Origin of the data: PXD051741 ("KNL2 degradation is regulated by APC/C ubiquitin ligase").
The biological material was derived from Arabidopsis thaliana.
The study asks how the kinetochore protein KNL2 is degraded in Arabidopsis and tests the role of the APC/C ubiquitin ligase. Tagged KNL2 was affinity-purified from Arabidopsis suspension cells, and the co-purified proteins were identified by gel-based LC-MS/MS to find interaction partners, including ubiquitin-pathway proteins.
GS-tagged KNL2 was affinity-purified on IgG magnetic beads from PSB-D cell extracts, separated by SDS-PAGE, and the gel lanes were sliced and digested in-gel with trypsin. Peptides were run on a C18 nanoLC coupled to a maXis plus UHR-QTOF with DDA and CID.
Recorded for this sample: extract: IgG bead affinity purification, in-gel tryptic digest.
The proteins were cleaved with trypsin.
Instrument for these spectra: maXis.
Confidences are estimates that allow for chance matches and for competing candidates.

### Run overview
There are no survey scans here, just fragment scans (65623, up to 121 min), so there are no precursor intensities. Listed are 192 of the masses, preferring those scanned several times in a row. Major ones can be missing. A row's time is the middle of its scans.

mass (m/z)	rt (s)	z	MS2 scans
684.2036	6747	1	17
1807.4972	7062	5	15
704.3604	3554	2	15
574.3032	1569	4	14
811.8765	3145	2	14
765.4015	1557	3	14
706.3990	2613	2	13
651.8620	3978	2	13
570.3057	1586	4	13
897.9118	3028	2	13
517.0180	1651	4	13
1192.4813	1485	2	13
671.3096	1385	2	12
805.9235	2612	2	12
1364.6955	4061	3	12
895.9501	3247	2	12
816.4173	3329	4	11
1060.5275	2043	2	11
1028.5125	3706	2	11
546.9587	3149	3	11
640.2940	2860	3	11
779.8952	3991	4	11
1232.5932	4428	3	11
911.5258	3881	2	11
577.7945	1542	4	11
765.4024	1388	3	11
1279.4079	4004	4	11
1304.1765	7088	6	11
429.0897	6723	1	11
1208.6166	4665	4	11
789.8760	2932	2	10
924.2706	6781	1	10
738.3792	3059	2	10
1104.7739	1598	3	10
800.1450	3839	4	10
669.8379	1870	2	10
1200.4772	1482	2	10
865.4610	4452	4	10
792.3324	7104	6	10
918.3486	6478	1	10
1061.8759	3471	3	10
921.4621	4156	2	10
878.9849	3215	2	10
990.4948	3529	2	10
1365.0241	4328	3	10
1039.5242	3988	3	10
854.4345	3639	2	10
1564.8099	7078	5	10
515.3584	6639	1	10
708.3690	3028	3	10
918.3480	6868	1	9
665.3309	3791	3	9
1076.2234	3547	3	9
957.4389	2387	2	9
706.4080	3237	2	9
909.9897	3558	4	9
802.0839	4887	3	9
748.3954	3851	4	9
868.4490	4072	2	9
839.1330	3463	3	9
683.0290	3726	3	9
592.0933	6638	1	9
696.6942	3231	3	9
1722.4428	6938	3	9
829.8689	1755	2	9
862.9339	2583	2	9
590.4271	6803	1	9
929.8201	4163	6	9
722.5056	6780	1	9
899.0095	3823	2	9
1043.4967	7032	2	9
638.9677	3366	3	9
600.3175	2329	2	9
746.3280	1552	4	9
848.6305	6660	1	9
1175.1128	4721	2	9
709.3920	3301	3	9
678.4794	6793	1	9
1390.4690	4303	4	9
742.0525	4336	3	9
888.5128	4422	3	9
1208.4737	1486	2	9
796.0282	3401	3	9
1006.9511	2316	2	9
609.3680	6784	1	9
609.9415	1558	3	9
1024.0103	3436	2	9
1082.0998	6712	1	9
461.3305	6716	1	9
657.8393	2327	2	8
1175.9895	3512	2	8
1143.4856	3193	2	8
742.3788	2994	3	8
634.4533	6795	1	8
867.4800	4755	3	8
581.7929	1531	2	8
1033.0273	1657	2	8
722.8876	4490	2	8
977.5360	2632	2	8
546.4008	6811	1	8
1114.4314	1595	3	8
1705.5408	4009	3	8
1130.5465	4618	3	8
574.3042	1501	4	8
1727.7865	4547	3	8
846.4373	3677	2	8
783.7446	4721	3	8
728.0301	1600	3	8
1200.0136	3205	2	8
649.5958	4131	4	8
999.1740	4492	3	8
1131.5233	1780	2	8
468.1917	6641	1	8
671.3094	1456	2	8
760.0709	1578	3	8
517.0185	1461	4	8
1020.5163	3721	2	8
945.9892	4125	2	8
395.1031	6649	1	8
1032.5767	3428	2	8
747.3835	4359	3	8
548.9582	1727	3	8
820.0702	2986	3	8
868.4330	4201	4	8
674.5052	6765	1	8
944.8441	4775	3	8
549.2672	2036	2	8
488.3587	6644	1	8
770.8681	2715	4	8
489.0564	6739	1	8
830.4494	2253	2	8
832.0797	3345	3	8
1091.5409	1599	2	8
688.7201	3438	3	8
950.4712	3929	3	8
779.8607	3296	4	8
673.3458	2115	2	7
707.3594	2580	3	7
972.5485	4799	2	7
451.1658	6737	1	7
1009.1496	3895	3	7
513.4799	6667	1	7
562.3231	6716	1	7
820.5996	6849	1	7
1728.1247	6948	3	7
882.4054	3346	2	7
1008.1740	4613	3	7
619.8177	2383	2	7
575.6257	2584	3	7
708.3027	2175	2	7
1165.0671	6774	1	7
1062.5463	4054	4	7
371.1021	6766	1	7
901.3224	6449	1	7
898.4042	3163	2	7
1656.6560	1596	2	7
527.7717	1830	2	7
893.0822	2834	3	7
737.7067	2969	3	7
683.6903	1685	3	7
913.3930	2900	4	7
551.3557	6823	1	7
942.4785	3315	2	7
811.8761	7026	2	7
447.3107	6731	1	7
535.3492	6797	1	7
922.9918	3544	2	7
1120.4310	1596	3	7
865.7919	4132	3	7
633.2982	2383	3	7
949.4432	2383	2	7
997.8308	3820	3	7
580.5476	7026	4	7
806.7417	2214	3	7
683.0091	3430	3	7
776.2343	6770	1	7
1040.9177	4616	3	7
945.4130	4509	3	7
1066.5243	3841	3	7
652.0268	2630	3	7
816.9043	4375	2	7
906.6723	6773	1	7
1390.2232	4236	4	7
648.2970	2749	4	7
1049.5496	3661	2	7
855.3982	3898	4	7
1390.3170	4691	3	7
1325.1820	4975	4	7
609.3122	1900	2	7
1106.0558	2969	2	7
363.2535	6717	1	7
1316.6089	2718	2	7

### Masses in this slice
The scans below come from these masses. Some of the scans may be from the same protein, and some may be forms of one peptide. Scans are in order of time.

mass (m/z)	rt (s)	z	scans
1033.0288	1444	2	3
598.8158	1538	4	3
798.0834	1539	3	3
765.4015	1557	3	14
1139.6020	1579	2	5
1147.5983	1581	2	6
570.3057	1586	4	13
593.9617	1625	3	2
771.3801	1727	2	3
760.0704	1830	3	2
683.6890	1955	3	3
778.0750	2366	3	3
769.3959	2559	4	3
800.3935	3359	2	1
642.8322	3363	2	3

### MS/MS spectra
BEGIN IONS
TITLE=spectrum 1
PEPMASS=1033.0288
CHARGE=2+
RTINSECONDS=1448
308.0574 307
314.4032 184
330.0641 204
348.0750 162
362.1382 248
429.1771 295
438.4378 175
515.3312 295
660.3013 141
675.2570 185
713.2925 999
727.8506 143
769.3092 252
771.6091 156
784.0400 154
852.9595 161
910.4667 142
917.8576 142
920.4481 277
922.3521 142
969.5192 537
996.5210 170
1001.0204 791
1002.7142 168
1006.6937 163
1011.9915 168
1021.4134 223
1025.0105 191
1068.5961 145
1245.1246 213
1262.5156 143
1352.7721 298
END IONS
Assigned peaks:
* 362.1382 = b3
* 515.3312 = y4
* 713.2925 = b6
* 969.5192 = y8
* 1068.5961 = y9
* 1352.7721 = y12
Candidates, best first:
1) VM(+15.99)DVHDGKVVSTHEQVLR - highly likely, 90%

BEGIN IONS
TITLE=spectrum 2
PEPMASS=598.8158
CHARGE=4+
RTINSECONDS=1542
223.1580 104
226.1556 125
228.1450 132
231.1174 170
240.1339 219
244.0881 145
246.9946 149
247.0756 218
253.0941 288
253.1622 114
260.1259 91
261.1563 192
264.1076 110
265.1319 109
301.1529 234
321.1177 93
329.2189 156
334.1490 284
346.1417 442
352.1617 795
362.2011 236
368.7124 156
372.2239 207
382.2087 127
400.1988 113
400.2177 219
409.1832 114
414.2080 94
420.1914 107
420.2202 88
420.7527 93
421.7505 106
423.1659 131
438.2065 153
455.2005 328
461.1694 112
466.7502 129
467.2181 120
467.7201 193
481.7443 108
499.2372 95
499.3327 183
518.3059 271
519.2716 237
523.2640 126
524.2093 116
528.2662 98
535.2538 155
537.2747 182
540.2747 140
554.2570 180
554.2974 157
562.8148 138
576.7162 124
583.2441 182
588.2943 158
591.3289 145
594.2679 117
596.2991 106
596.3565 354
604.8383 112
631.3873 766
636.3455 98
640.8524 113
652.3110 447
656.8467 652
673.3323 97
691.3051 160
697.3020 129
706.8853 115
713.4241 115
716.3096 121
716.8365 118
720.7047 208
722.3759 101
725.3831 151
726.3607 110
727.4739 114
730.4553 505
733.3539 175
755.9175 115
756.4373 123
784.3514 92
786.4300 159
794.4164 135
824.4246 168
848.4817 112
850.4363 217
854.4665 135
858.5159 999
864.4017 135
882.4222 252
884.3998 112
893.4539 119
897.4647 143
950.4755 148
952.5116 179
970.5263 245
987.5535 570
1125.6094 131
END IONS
Assigned peaks:
* 231.1174 = b2
* 261.1563 = y2
* 301.1529 = internal DGK
* 346.1417 = b3
* 352.1617 = internal DVH
* 362.2011 = y3
* 400.2177 = internal DGKV
* 409.1832 = internal VHDG
* 420.7527 = y7-H2O 2+
* 438.2065 = internal HDGK
* 499.3327 = internal LRTK
* 518.3059 = y4
* 554.2974 = y9-NH3 2+
* 562.8148 = y9 2+
* 631.3873 = y5
* 656.8467 = y11 2+
* 697.3020 = b6
* 713.4241 = y6-NH3
* 730.4553 = y6
* 755.9175 = y13 2+
* 848.4817 = y15 2+
* 858.5159 = y7
* 864.4017 = b8-H2O
* 882.4222 = b8
* 897.4647 = y16-NH3 2+
* 970.5263 = y8-NH3
* 987.5535 = y8
Candidates, best first:
1) VMDVHDGKVVSTHEQVLRTKN - almost certain, 99%

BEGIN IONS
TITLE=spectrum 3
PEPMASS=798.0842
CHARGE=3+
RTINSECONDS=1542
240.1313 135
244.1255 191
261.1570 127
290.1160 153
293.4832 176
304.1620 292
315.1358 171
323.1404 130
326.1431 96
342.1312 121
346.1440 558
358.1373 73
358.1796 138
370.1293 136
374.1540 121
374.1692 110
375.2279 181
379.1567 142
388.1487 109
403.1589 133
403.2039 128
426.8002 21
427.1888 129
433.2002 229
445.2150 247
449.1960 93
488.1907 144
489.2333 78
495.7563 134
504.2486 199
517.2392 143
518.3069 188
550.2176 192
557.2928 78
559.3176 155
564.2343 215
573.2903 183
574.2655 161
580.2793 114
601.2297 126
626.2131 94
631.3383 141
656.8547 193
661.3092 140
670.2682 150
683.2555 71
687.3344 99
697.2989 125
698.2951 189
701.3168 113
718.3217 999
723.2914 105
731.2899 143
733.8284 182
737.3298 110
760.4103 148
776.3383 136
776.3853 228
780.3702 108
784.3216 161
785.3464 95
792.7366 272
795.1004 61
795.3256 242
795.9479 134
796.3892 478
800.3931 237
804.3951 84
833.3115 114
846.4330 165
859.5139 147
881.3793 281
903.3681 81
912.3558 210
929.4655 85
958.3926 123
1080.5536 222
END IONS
The same neutral mass as scan 2, at another charge and at about the same time. Recurring here: that scan's b3, b6, y2, y4 and y11 2+.
Assigned peaks:
* 261.1570 = y2
* 346.1440 = b3
* 433.2002 = b8-NH3 2+
* 445.2150 = b4
* 518.3069 = y4
* 656.8547 = y11 2+
* 697.2989 = b6
* 929.4655 = b17-NH3 2+
* 1080.5536 = b10
Candidates, best first:
1) VMDVHDGKVVSTHEQVLRTKN - highly likely, 90%

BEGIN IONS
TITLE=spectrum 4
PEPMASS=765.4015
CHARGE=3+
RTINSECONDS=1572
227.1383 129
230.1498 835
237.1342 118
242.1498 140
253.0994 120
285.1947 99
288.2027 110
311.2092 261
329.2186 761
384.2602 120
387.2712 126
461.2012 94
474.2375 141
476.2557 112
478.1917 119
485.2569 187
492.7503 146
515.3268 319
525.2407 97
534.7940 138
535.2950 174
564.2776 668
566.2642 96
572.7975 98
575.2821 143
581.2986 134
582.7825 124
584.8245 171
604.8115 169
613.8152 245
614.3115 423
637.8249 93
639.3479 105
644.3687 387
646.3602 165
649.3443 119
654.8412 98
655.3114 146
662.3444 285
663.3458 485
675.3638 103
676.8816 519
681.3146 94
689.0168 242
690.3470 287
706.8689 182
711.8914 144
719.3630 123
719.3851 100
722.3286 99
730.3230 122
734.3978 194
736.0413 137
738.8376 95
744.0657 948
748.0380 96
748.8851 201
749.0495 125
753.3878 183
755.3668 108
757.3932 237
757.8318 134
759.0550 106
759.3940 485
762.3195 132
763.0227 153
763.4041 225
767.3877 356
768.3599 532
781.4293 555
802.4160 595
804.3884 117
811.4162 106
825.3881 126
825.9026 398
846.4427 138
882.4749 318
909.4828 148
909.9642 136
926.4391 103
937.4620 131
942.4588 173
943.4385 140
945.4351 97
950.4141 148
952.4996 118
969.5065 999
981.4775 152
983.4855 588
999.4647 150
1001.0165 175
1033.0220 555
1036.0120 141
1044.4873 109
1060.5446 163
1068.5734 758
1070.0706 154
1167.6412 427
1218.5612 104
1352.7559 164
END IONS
Relative to scan 1, this peptide measures about 229.14 Da heavier. Shared peaks include scan 1's y4, y8, y9 and y12.
Assigned peaks:
* 230.1498 = b2
* 237.1342 = internal VH
* 288.2027 = y2
* 311.2092 = b3-H2O
* 329.2186 = b3
* 384.2602 = internal GKVV
* 387.2712 = y3
* 476.2557 = b4
* 485.2569 = y8 2+
* 515.3268 = y4
* 534.7940 = y9 2+
* 535.2950 = y9 2+ isotope
* 564.2776 = b10 2+
* 604.8115 = b11-H2O 2+
* 613.8152 = b11 2+
* 644.3687 = y5
* 654.8412 = b12-NH3 2+
* 663.3458 = b12 2+
* 676.8816 = y12 2+
* 689.0168 = y18 3+
* 690.3470 = b6
* 706.8689 = b13 2+
* 734.3978 = y13 2+
* 744.0657 = precursor-CH4SO 3+
* 748.8851 = b14-NH3 2+
* 757.3932 = b14 2+
* 759.3940 = precursor-H2O 3+
* 763.4041 = b7-CH4SO
* 781.4293 = y6
* 825.9026 = b15 2+
* 882.4749 = y7
* 909.9642 = y16 2+
* 952.4996 = y8-NH3
* 969.5065 = y8
* 983.4855 = y17 2+
* 999.4647 = b9
* 1033.0220 = y18 2+
* 1060.5446 = b19 2+
* 1068.5734 = y9
* 1167.6412 = y10
* 1352.7559 = y12
Candidates, best first:
1) TKVM(+15.99)DVHDGKVVSTHEQVLR - almost certain, 99%

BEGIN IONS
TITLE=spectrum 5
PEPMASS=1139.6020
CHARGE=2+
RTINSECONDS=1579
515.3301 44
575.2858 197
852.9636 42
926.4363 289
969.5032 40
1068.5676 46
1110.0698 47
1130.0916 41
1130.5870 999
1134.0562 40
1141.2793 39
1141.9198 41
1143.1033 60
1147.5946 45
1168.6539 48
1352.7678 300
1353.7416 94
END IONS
Against scan 4, the neutral mass is about 15.99 Da lighter. Shared peaks include scan 4's y4, y8, y9 and y12.
Assigned peaks:
* 515.3301 = y4
* 575.2858 = b5
* 926.4363 = b8
* 969.5032 = y8
* 1068.5676 = y9
* 1130.5870 = precursor-H2O 2+
* 1352.7678 = y12
Candidates, best first:
1) TKVMDVHDGKVVSTHEQVLR - highly likely, 90%

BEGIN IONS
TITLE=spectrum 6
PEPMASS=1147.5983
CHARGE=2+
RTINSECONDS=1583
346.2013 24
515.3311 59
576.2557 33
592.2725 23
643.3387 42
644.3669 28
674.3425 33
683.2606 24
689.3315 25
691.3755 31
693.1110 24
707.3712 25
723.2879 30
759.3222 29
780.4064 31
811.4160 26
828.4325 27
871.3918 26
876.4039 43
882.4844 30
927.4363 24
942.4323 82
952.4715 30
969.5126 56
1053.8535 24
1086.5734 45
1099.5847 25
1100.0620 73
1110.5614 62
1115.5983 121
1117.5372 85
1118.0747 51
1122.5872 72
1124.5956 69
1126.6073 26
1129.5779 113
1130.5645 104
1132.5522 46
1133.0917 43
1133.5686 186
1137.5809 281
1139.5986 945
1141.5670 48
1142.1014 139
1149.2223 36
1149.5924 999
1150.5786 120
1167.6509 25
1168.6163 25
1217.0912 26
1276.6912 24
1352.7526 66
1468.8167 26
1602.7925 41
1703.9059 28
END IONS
The same neutral mass as scan 4, at another charge and at about the same time. The peaks in common include that scan's y4, y5, y7, y8, y10 and y12.
Assigned peaks:
* 515.3311 = y4
* 644.3669 = y5
* 882.4844 = y7
* 942.4323 = b8
* 952.4715 = y8-NH3
* 969.5126 = y8
* 1115.5983 = precursor-CH4SO 2+
* 1167.6509 = y10
* 1352.7526 = y12
* 1703.9059 = y15
Candidates, best first:
1) TKVM(+15.99)DVHDGKVVSTHEQVLR - highly likely, 90%

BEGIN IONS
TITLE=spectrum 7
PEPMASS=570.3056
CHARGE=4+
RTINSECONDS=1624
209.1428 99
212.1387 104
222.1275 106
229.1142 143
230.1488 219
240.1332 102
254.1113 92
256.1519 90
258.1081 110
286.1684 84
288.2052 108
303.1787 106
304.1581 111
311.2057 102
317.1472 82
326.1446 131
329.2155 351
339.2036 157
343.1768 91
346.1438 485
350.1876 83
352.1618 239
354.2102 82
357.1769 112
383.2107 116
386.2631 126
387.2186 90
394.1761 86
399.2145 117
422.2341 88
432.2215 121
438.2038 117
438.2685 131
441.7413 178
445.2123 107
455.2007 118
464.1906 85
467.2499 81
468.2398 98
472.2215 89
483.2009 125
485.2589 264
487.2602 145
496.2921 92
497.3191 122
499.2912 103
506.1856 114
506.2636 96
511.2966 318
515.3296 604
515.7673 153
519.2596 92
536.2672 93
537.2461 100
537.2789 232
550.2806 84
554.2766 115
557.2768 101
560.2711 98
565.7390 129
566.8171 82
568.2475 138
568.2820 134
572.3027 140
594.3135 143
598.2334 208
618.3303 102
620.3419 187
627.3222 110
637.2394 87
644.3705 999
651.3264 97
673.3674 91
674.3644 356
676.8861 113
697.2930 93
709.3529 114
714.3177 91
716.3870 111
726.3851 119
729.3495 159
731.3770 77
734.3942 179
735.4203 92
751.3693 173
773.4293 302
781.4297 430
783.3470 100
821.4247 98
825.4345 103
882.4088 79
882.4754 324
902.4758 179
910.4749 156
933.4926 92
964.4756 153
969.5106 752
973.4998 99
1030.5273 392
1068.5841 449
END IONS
Same neutral mass as scan 5, at another charge. Recurring here: that scan's y4, y8 and y9.
Assigned peaks:
* 212.1387 = b2-H2O
* 230.1488 = b2
* 288.2052 = y2
* 311.2057 = b3-H2O
* 326.1446 = internal STH
* 329.2155 = b3
* 346.1438 = internal VMD
* 352.1618 = internal DVH
* 357.1769 = internal EQV
* 441.7413 = y7 2+
* 445.2123 = internal VMDV
* 483.2009 = internal MDVH
* 485.2589 = y8 2+
* 497.3191 = y4-H2O
* 515.3296 = y4
* 557.2768 = b5-H2O
* 644.3705 = y5
* 676.8861 = y12 2+
* 726.3851 = y19 3+
* 734.3942 = y13 2+
* 781.4297 = y6
* 882.4754 = y7
* 969.5106 = y8
* 1068.5841 = y9
Candidates, best first:
1) TKVMDVHDGKVVSTHEQVLR - almost certain, 99%

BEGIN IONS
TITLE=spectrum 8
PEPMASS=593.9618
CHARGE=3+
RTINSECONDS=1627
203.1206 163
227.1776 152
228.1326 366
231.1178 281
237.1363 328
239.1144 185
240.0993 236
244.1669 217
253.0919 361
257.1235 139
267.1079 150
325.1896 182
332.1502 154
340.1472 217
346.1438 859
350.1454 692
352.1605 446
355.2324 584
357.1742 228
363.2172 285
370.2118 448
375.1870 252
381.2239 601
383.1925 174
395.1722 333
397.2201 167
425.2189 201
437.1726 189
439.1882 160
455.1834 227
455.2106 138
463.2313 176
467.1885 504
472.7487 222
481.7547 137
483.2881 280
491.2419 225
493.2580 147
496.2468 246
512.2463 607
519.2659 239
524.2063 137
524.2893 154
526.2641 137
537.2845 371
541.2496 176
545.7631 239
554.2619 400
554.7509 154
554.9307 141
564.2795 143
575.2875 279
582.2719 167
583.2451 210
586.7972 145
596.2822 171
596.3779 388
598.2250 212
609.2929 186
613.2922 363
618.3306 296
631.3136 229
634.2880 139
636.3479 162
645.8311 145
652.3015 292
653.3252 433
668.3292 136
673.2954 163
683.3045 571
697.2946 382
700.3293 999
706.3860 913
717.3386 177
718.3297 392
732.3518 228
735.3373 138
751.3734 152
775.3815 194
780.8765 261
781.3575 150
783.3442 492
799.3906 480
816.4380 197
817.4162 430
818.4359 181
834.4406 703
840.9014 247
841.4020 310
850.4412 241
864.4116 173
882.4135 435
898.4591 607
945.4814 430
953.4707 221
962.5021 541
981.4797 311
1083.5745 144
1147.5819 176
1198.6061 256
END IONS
Against scan 2, this peptide measures about 612.37 Da lighter. Shared peaks include that scan's b2, b3, b6 and b8. Shifted by that mass: that scan's y8 to 375.1870 (y3 here).
Assigned peaks:
* 203.1206 = a2
* 228.1326 = y2-H2O
* 231.1178 = b2
* 340.1472 = b6-H2O 2+
* 346.1438 = b3
* 352.1605 = internal DVH
* 357.1742 = y3-H2O
* 375.1870 = y3
* 467.1885 = internal DVHD
* 491.2419 = b9 2+
* 512.2463 = y4
* 575.2875 = b11-H2O 2+
* 582.2719 = b5
* 613.2922 = y5
* 668.3292 = y12 2+
* 683.3045 = y6-NH3
* 697.2946 = b6
* 700.3293 = y6
* 775.3815 = y14 2+
* 799.3906 = y7
* 840.9014 = y15 2+
* 841.4020 = y15 2+ isotope
* 864.4116 = b8-H2O
* 882.4135 = b8
* 898.4591 = y8
* 981.4797 = b9
* 1083.5745 = y10
* 1198.6061 = y11
Candidates, best first:
1) VMDVHDGKVVSTHEQV - almost certain, 99%

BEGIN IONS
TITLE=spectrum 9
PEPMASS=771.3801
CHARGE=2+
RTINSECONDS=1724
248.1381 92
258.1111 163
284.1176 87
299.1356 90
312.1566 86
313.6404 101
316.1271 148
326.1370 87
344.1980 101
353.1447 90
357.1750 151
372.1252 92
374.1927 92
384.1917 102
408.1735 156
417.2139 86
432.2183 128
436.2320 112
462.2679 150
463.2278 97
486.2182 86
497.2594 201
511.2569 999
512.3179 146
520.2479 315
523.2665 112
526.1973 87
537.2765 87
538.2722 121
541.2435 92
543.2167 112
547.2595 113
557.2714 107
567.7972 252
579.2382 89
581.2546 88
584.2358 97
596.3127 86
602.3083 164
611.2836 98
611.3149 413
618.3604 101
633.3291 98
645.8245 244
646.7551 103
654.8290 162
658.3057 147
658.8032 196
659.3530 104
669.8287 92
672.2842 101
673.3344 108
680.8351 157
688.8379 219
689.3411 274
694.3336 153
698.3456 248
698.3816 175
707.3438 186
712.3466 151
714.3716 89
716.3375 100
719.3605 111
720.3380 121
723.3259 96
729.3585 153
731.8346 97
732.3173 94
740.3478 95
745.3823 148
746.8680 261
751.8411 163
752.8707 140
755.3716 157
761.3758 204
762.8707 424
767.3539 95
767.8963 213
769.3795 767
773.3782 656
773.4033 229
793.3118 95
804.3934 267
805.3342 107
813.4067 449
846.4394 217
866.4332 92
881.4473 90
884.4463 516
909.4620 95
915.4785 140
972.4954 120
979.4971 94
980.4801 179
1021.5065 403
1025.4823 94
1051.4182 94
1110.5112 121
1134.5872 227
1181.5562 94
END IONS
Assigned peaks:
* 408.1735 = y4
* 511.2569 = b9 2+
* 512.3179 = b4
* 567.7972 = b10 2+
* 602.3083 = b11-H2O 2+
* 611.3149 = b11 2+
* 645.8245 = b12-H2O 2+
* 654.8290 = b12 2+
* 689.3411 = b13-H2O 2+
* 698.3456 = b13 2+
* 698.3816 = b6
* 729.3585 = y7
* 762.8707 = precursor-NH3 2+
* 813.4067 = b7
* 866.4332 = b8-H2O
* 884.4463 = b8
* 1021.5065 = b9
* 1134.5872 = b10
Candidates, best first:
1) RLLEGEDAHLSSSQ - almost certain, 99%

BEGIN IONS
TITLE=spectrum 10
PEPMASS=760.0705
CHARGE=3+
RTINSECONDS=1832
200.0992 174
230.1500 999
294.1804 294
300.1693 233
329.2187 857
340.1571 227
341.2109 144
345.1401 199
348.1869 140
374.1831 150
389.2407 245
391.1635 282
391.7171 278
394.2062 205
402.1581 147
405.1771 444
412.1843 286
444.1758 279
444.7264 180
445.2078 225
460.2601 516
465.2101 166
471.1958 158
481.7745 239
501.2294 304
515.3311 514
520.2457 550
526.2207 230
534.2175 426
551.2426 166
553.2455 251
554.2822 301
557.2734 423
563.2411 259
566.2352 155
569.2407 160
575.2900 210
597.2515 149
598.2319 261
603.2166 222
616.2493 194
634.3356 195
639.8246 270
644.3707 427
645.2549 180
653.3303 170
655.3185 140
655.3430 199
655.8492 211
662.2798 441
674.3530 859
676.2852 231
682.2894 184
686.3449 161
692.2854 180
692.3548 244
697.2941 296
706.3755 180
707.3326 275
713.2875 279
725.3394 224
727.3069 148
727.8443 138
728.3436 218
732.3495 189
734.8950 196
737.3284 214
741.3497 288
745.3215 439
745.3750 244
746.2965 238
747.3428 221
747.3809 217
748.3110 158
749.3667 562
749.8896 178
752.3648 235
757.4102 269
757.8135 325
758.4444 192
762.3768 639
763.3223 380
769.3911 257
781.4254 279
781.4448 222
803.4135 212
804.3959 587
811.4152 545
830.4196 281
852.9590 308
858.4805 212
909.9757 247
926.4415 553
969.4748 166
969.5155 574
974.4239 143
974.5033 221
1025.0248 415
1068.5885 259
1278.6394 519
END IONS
Same neutral mass as scan 5, in a different charge state, but 4 min later. Recurring here: scan 5's b5, b8, y4, y8 and y9.
Assigned peaks:
* 230.1500 = b2
* 329.2187 = b3
* 460.2601 = b4
* 515.3311 = y4
* 557.2734 = b5-H2O
* 575.2900 = b5
* 644.3707 = y5
* 655.3430 = b12 2+
* 655.8492 = b12 2+ isotope
* 674.3530 = b6
* 781.4254 = y6
* 811.4152 = b7
* 909.9757 = y16 2+
* 926.4415 = b8
* 969.5155 = y8
* 1025.0248 = y18 2+
* 1068.5885 = y9
Candidates, best first:
1) TKVMDVHDGKVVSTHEQVLR - almost certain, 99%

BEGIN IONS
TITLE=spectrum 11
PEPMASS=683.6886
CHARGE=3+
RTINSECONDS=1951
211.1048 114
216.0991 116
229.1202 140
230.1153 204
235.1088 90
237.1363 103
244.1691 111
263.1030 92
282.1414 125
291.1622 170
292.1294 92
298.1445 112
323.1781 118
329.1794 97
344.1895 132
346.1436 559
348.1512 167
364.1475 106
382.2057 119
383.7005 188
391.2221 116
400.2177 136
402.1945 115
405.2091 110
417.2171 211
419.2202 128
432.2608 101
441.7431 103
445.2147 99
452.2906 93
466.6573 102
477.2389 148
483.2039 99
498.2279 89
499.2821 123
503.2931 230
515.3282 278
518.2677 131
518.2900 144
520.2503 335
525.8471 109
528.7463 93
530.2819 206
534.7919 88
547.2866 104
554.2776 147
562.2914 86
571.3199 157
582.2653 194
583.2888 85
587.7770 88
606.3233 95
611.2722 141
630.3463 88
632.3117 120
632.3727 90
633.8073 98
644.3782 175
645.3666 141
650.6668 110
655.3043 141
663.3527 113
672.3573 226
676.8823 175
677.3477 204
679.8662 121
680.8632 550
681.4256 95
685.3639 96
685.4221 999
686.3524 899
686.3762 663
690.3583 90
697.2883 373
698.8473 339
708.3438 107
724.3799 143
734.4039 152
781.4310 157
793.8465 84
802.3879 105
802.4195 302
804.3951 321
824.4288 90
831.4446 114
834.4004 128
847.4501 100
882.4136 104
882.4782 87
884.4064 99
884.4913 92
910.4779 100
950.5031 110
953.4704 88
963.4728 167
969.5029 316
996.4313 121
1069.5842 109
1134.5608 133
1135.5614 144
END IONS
Against scan 1, this peptide measures about 16.00 Da lighter. The peaks in common include that scan's y4 and y8. Shifted by that mass: that scan's b3 to 346.1436, b6 to 697.2883.
Assigned peaks:
* 346.1436 = b3
* 391.2221 = y6 2+
* 417.2171 = a4
* 441.7431 = y7 2+
* 445.2147 = b4
* 515.3282 = y4
* 534.7919 = y9 2+
* 554.2776 = a5
* 582.2653 = b5
* 644.3782 = y5
* 650.6668 = y17 3+
* 676.8823 = y12 2+
* 697.2883 = b6
* 734.4039 = y13 2+
* 781.4310 = y6
* 882.4136 = b8
* 882.4782 = y7
* 963.4728 = b9-H2O
* 969.5029 = y8
Candidates, best first:
1) VMDVHDGKVVSTHEQVLR - almost certain, 99%

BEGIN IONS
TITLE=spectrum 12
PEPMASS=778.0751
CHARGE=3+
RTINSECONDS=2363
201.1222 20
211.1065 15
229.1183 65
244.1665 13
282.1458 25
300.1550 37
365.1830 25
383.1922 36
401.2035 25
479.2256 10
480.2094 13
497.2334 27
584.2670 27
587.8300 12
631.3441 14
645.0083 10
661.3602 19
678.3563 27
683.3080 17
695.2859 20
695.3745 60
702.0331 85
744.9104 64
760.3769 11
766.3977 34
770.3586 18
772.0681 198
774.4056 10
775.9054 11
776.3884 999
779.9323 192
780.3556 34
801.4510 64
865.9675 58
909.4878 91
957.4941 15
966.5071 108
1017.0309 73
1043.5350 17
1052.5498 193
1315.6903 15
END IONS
Assigned peaks:
* 201.1222 = a2
* 211.1065 = b2-H2O
* 229.1183 = b2
* 282.1458 = b3-H2O
* 300.1550 = b3
* 383.1922 = b4-H2O
* 401.2035 = b4
* 497.2334 = b5-H2O
* 584.2670 = b6-H2O
* 587.8300 = y10 2+
* 631.3441 = y11 2+
* 678.3563 = y18 3+
* 695.3745 = y12 2+
* 702.0331 = y19 3+
* 744.9104 = y13 2+
* 772.0681 = precursor-H2O 3+
* 801.4510 = y14 2+
* 865.9675 = y15 2+
* 909.4878 = y16 2+
* 957.4941 = y17-H2O 2+
* 966.5071 = y17 2+
* 1017.0309 = y18 2+
* 1043.5350 = y19-H2O 2+
* 1052.5498 = y19 2+
Candidates, best first:
1) EVATNSELVQSGKSEISELRR - almost certain, 99%

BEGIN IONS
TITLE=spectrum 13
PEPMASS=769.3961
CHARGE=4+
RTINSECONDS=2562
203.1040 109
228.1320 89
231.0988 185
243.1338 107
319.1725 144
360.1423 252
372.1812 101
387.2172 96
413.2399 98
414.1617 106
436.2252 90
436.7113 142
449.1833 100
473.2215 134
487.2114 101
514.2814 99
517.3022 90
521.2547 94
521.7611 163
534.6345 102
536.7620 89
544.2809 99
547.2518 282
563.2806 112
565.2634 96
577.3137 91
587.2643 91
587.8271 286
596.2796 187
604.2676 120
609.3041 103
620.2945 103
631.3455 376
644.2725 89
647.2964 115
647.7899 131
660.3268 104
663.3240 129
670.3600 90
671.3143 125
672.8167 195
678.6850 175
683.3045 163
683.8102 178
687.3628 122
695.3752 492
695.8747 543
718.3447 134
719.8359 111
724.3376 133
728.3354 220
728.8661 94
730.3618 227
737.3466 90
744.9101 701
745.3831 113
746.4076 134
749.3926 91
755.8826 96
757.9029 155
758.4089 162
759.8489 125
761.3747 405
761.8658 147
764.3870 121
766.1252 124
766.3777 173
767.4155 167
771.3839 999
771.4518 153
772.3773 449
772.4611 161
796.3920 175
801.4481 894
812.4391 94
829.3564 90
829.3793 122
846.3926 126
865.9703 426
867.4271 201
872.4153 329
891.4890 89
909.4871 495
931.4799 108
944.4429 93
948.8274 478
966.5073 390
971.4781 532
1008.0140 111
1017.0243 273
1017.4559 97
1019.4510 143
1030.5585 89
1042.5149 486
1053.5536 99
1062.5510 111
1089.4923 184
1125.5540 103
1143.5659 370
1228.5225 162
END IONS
Compared with scan 12, this peptide measures about 742.35 Da heavier. Shared peaks include scan 12's y11 2+, y12 2+, y13 2+, y14 2+, y15 2+, y16 2+, y17 2+ and y18 2+. Shifted by that mass: scan 12's b2 to 971.4781 (b8 here), b3 to 1042.5149 (b9 here), b4 to 1143.5659 (b10 here).
Assigned peaks:
* 203.1040 = a2
* 228.1320 = internal LN
* 231.0988 = b2
* 243.1338 = internal EL
* 360.1423 = b3
* 372.1812 = b6 2+
* 436.7113 = b7 2+
* 473.2215 = b4
* 521.7611 = b9 2+
* 534.6345 = y14 3+
* 563.2806 = b10-H2O 2+
* 587.2643 = b5
* 587.8271 = y10 2+
* 620.2945 = b11-H2O 2+
* 631.3455 = y11 2+
* 672.8167 = b12 2+
* 695.3752 = y12 2+
* 695.8747 = y12 2+ isotope
* 728.3354 = b13-H2O 2+
* 737.3466 = b13 2+
* 744.9101 = y13 2+
* 801.4481 = y14 2+
* 865.9703 = y15 2+
* 872.4153 = b7
* 909.4871 = y16 2+
* 948.8274 = y25 3+
* 966.5073 = y17 2+
* 971.4781 = b8
* 1008.0140 = y18-H2O 2+
* 1017.0243 = y18 2+
* 1042.5149 = b9
* 1125.5540 = b10-H2O
* 1143.5659 = b10
Candidates, best first:
1) TEELNREVATNSELVQSGKSEISELRR - almost certain, 99%

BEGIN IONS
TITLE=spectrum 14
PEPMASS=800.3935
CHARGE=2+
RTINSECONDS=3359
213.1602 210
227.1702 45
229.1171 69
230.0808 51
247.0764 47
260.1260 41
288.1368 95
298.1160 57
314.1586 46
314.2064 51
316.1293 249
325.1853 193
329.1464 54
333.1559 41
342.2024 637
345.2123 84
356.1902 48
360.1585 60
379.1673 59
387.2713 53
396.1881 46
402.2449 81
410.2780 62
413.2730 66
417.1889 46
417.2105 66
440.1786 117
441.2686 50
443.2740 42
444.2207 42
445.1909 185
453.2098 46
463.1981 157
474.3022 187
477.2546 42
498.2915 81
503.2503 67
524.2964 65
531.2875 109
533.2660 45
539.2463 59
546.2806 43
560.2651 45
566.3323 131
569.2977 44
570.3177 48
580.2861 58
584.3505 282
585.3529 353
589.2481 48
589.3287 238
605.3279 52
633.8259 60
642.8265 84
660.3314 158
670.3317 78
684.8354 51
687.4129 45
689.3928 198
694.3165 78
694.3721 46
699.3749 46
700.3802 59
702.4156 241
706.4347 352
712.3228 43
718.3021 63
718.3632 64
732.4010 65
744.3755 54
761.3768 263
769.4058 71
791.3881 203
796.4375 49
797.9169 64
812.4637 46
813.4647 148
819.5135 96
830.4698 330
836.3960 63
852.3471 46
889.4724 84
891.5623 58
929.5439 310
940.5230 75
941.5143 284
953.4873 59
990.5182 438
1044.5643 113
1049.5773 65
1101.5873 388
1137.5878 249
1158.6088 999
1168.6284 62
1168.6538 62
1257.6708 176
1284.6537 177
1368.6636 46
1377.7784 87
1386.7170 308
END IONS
Assigned peaks:
* 288.1368 = a2
* 298.1160 = b2-H2O
* 316.1293 = b2
* 396.1881 = internal FFT
* 402.2449 = y3
* 445.1909 = b3-H2O
* 463.1981 = b3
* 531.2875 = y4
* 569.2977 = y9 2+
* 633.8259 = y10-H2O 2+
* 642.8265 = y10 2+
* 660.3314 = y5
* 761.3768 = y6
* 791.3881 = precursor-H2O 2+
* 889.4724 = y7
* 990.5182 = y8
* 1137.5878 = y9
* 1284.6537 = y10
Candidates, best first:
1) EWFFTKTEELNR - almost certain, 99%

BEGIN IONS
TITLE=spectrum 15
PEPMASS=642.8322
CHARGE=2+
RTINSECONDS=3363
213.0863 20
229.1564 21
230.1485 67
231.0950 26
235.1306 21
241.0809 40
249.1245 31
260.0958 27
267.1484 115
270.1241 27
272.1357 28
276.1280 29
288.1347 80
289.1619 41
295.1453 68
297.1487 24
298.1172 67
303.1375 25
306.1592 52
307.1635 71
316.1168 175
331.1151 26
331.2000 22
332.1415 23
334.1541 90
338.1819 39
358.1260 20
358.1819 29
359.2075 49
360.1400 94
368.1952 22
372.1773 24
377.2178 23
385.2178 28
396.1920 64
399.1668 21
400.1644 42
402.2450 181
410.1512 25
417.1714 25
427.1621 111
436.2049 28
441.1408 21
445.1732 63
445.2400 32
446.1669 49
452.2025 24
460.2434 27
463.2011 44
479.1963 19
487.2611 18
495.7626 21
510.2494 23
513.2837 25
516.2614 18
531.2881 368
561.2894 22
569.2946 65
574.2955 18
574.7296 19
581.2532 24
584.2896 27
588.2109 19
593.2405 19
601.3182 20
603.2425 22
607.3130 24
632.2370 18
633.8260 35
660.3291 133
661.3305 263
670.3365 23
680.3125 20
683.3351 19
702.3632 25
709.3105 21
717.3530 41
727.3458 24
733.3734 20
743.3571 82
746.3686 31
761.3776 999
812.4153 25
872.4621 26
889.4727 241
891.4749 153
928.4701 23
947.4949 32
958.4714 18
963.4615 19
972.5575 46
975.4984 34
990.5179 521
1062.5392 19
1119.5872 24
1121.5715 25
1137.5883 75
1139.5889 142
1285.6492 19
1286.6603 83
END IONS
Compared with scan 14, this peptide measures about 315.12 Da lighter. Recurring here: that scan's y3, y4, y5, y6, y7, y8, y9 and y9 2+.
Assigned peaks:
* 213.0863 = internal TE-H2O
* 230.1485 = internal TK
* 231.0950 = internal TE
* 249.1245 = internal FT
* 267.1484 = a2
* 272.1357 = y2-NH3
* 289.1619 = y2
* 295.1453 = b2
* 331.2000 = internal TKT
* 359.2075 = internal FTK-H2O
* 360.1400 = internal TEE
* 368.1952 = a3
* 372.1773 = internal EEL
* 377.2178 = internal FTK
* 385.2178 = y3-NH3
* 396.1920 = b3
* 402.2450 = y3
* 445.2400 = y7 2+
* 495.7626 = y8 2+
* 531.2881 = y4
* 569.2946 = y9 2+
* 633.8260 = precursor-H2O 2+
* 660.3291 = y5
* 761.3776 = y6
* 889.4727 = y7
* 990.5179 = y8
* 1119.5872 = y9-H2O
* 1137.5883 = y9
Candidates, best first:
1) FFTKTEELNR - almost certain, 99%

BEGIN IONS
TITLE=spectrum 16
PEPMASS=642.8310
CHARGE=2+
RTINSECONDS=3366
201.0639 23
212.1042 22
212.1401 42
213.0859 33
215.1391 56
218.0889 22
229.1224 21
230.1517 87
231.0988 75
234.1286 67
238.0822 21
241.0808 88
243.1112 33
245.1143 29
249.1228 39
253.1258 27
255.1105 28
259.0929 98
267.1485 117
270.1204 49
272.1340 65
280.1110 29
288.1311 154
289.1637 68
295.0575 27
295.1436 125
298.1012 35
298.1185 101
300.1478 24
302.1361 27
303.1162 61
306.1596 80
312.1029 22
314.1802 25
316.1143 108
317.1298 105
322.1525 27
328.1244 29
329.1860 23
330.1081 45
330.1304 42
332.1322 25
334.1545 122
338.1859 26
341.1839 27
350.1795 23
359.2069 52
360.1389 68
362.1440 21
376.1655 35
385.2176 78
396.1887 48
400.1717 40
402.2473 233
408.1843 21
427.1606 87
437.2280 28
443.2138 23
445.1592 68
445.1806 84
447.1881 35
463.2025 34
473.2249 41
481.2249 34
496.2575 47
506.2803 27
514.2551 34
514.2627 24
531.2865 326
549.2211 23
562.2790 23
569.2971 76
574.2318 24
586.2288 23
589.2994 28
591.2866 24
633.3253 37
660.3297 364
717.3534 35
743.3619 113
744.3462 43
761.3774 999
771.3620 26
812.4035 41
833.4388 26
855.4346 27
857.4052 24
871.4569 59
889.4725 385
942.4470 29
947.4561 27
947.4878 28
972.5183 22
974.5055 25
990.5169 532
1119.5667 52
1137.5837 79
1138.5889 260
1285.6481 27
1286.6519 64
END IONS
Same precursor as scan 15 and at about the same time. The peaks in common include that scan's y3, y4, y5, y6, y7, y8, y9 and y9 2+.
Assigned peaks:
* 212.1401 = internal TK-H2O
* 213.0859 = internal TE-H2O
* 230.1517 = internal TK
* 231.0988 = internal TE
* 241.0808 = internal EE-H2O
* 249.1228 = internal FT
* 259.0929 = internal EE
* 267.1485 = a2
* 272.1340 = y2-NH3
* 289.1637 = y2
* 295.1436 = b2
* 322.1525 = y5-NH3 2+
* 360.1389 = internal TEE
* 385.2176 = y3-NH3
* 396.1887 = b3
* 402.2473 = y3
* 473.2249 = internal TEEL
* 506.2803 = b4-H2O
* 514.2627 = y4-NH3
* 531.2865 = y4
* 569.2971 = y9 2+
* 660.3297 = y5
* 743.3619 = y6-H2O
* 744.3462 = y6-NH3
* 761.3774 = y6
* 871.4569 = y7-H2O
* 889.4725 = y7
* 972.5183 = y8-H2O
* 990.5169 = y8
* 1119.5667 = y9-H2O
* 1137.5837 = y9
Candidates, best first:
1) FFTKTEELNR - almost certain, 99%

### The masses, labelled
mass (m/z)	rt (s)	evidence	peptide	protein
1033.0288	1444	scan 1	VM(+15.99)DVHDGKVVSTHEQVLR	KRT14 of Homo sapiens (or a close relative), a contaminant
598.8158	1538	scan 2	VMDVHDGKVVSTHEQVLRTKN	KRT14 of Homo sapiens (or a close relative), a contaminant
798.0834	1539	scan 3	VMDVHDGKVVSTHEQVLRTKN	KRT14 of Homo sapiens (or a close relative), a contaminant
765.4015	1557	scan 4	TKVM(+15.99)DVHDGKVVSTHEQVLR	KRT14 of Homo sapiens (or a close relative), a contaminant
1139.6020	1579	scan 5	TKVMDVHDGKVVSTHEQVLR	KRT14 of Homo sapiens (or a close relative), a contaminant
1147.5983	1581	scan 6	TKVM(+15.99)DVHDGKVVSTHEQVLR	KRT14 of Homo sapiens (or a close relative), a contaminant
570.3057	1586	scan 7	TKVMDVHDGKVVSTHEQVLR	KRT14 of Homo sapiens (or a close relative), a contaminant
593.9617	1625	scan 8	VMDVHDGKVVSTHEQV	KRT14 of Homo sapiens (or a close relative), a contaminant
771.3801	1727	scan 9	RLLEGEDAHLSSSQ	KRT14 of Homo sapiens (or a close relative), a contaminant
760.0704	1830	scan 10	TKVMDVHDGKVVSTHEQVLR	KRT14 of Homo sapiens (or a close relative), a contaminant
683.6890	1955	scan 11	VMDVHDGKVVSTHEQVLR	KRT14 of Homo sapiens (or a close relative), a contaminant
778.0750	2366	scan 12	EVATNSELVQSGKSEISELRR	KRT14 of Homo sapiens (or a close relative), a contaminant
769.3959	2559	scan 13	TEELNREVATNSELVQSGKSEISELRR	KRT14 of Homo sapiens (or a close relative), a contaminant
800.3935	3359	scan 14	EWFFTKTEELNR	KRT14 of Homo sapiens (or a close relative), a contaminant
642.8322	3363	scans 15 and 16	FFTKTEELNR	KRT14 of Homo sapiens (or a close relative), a contaminant

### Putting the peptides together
- Scans 1, 2, 3, 4, 5, 6, 7, 8, 9, 10, 11, 12, 13, 14, 15 and 16: 9 peptides of Keratin, type I cytoskeletal 14 (KRT14, P02533, Homo sapiens), a common contaminant. These scans cover residues 304-336, 417-430 and 450-472 of its 472 residues.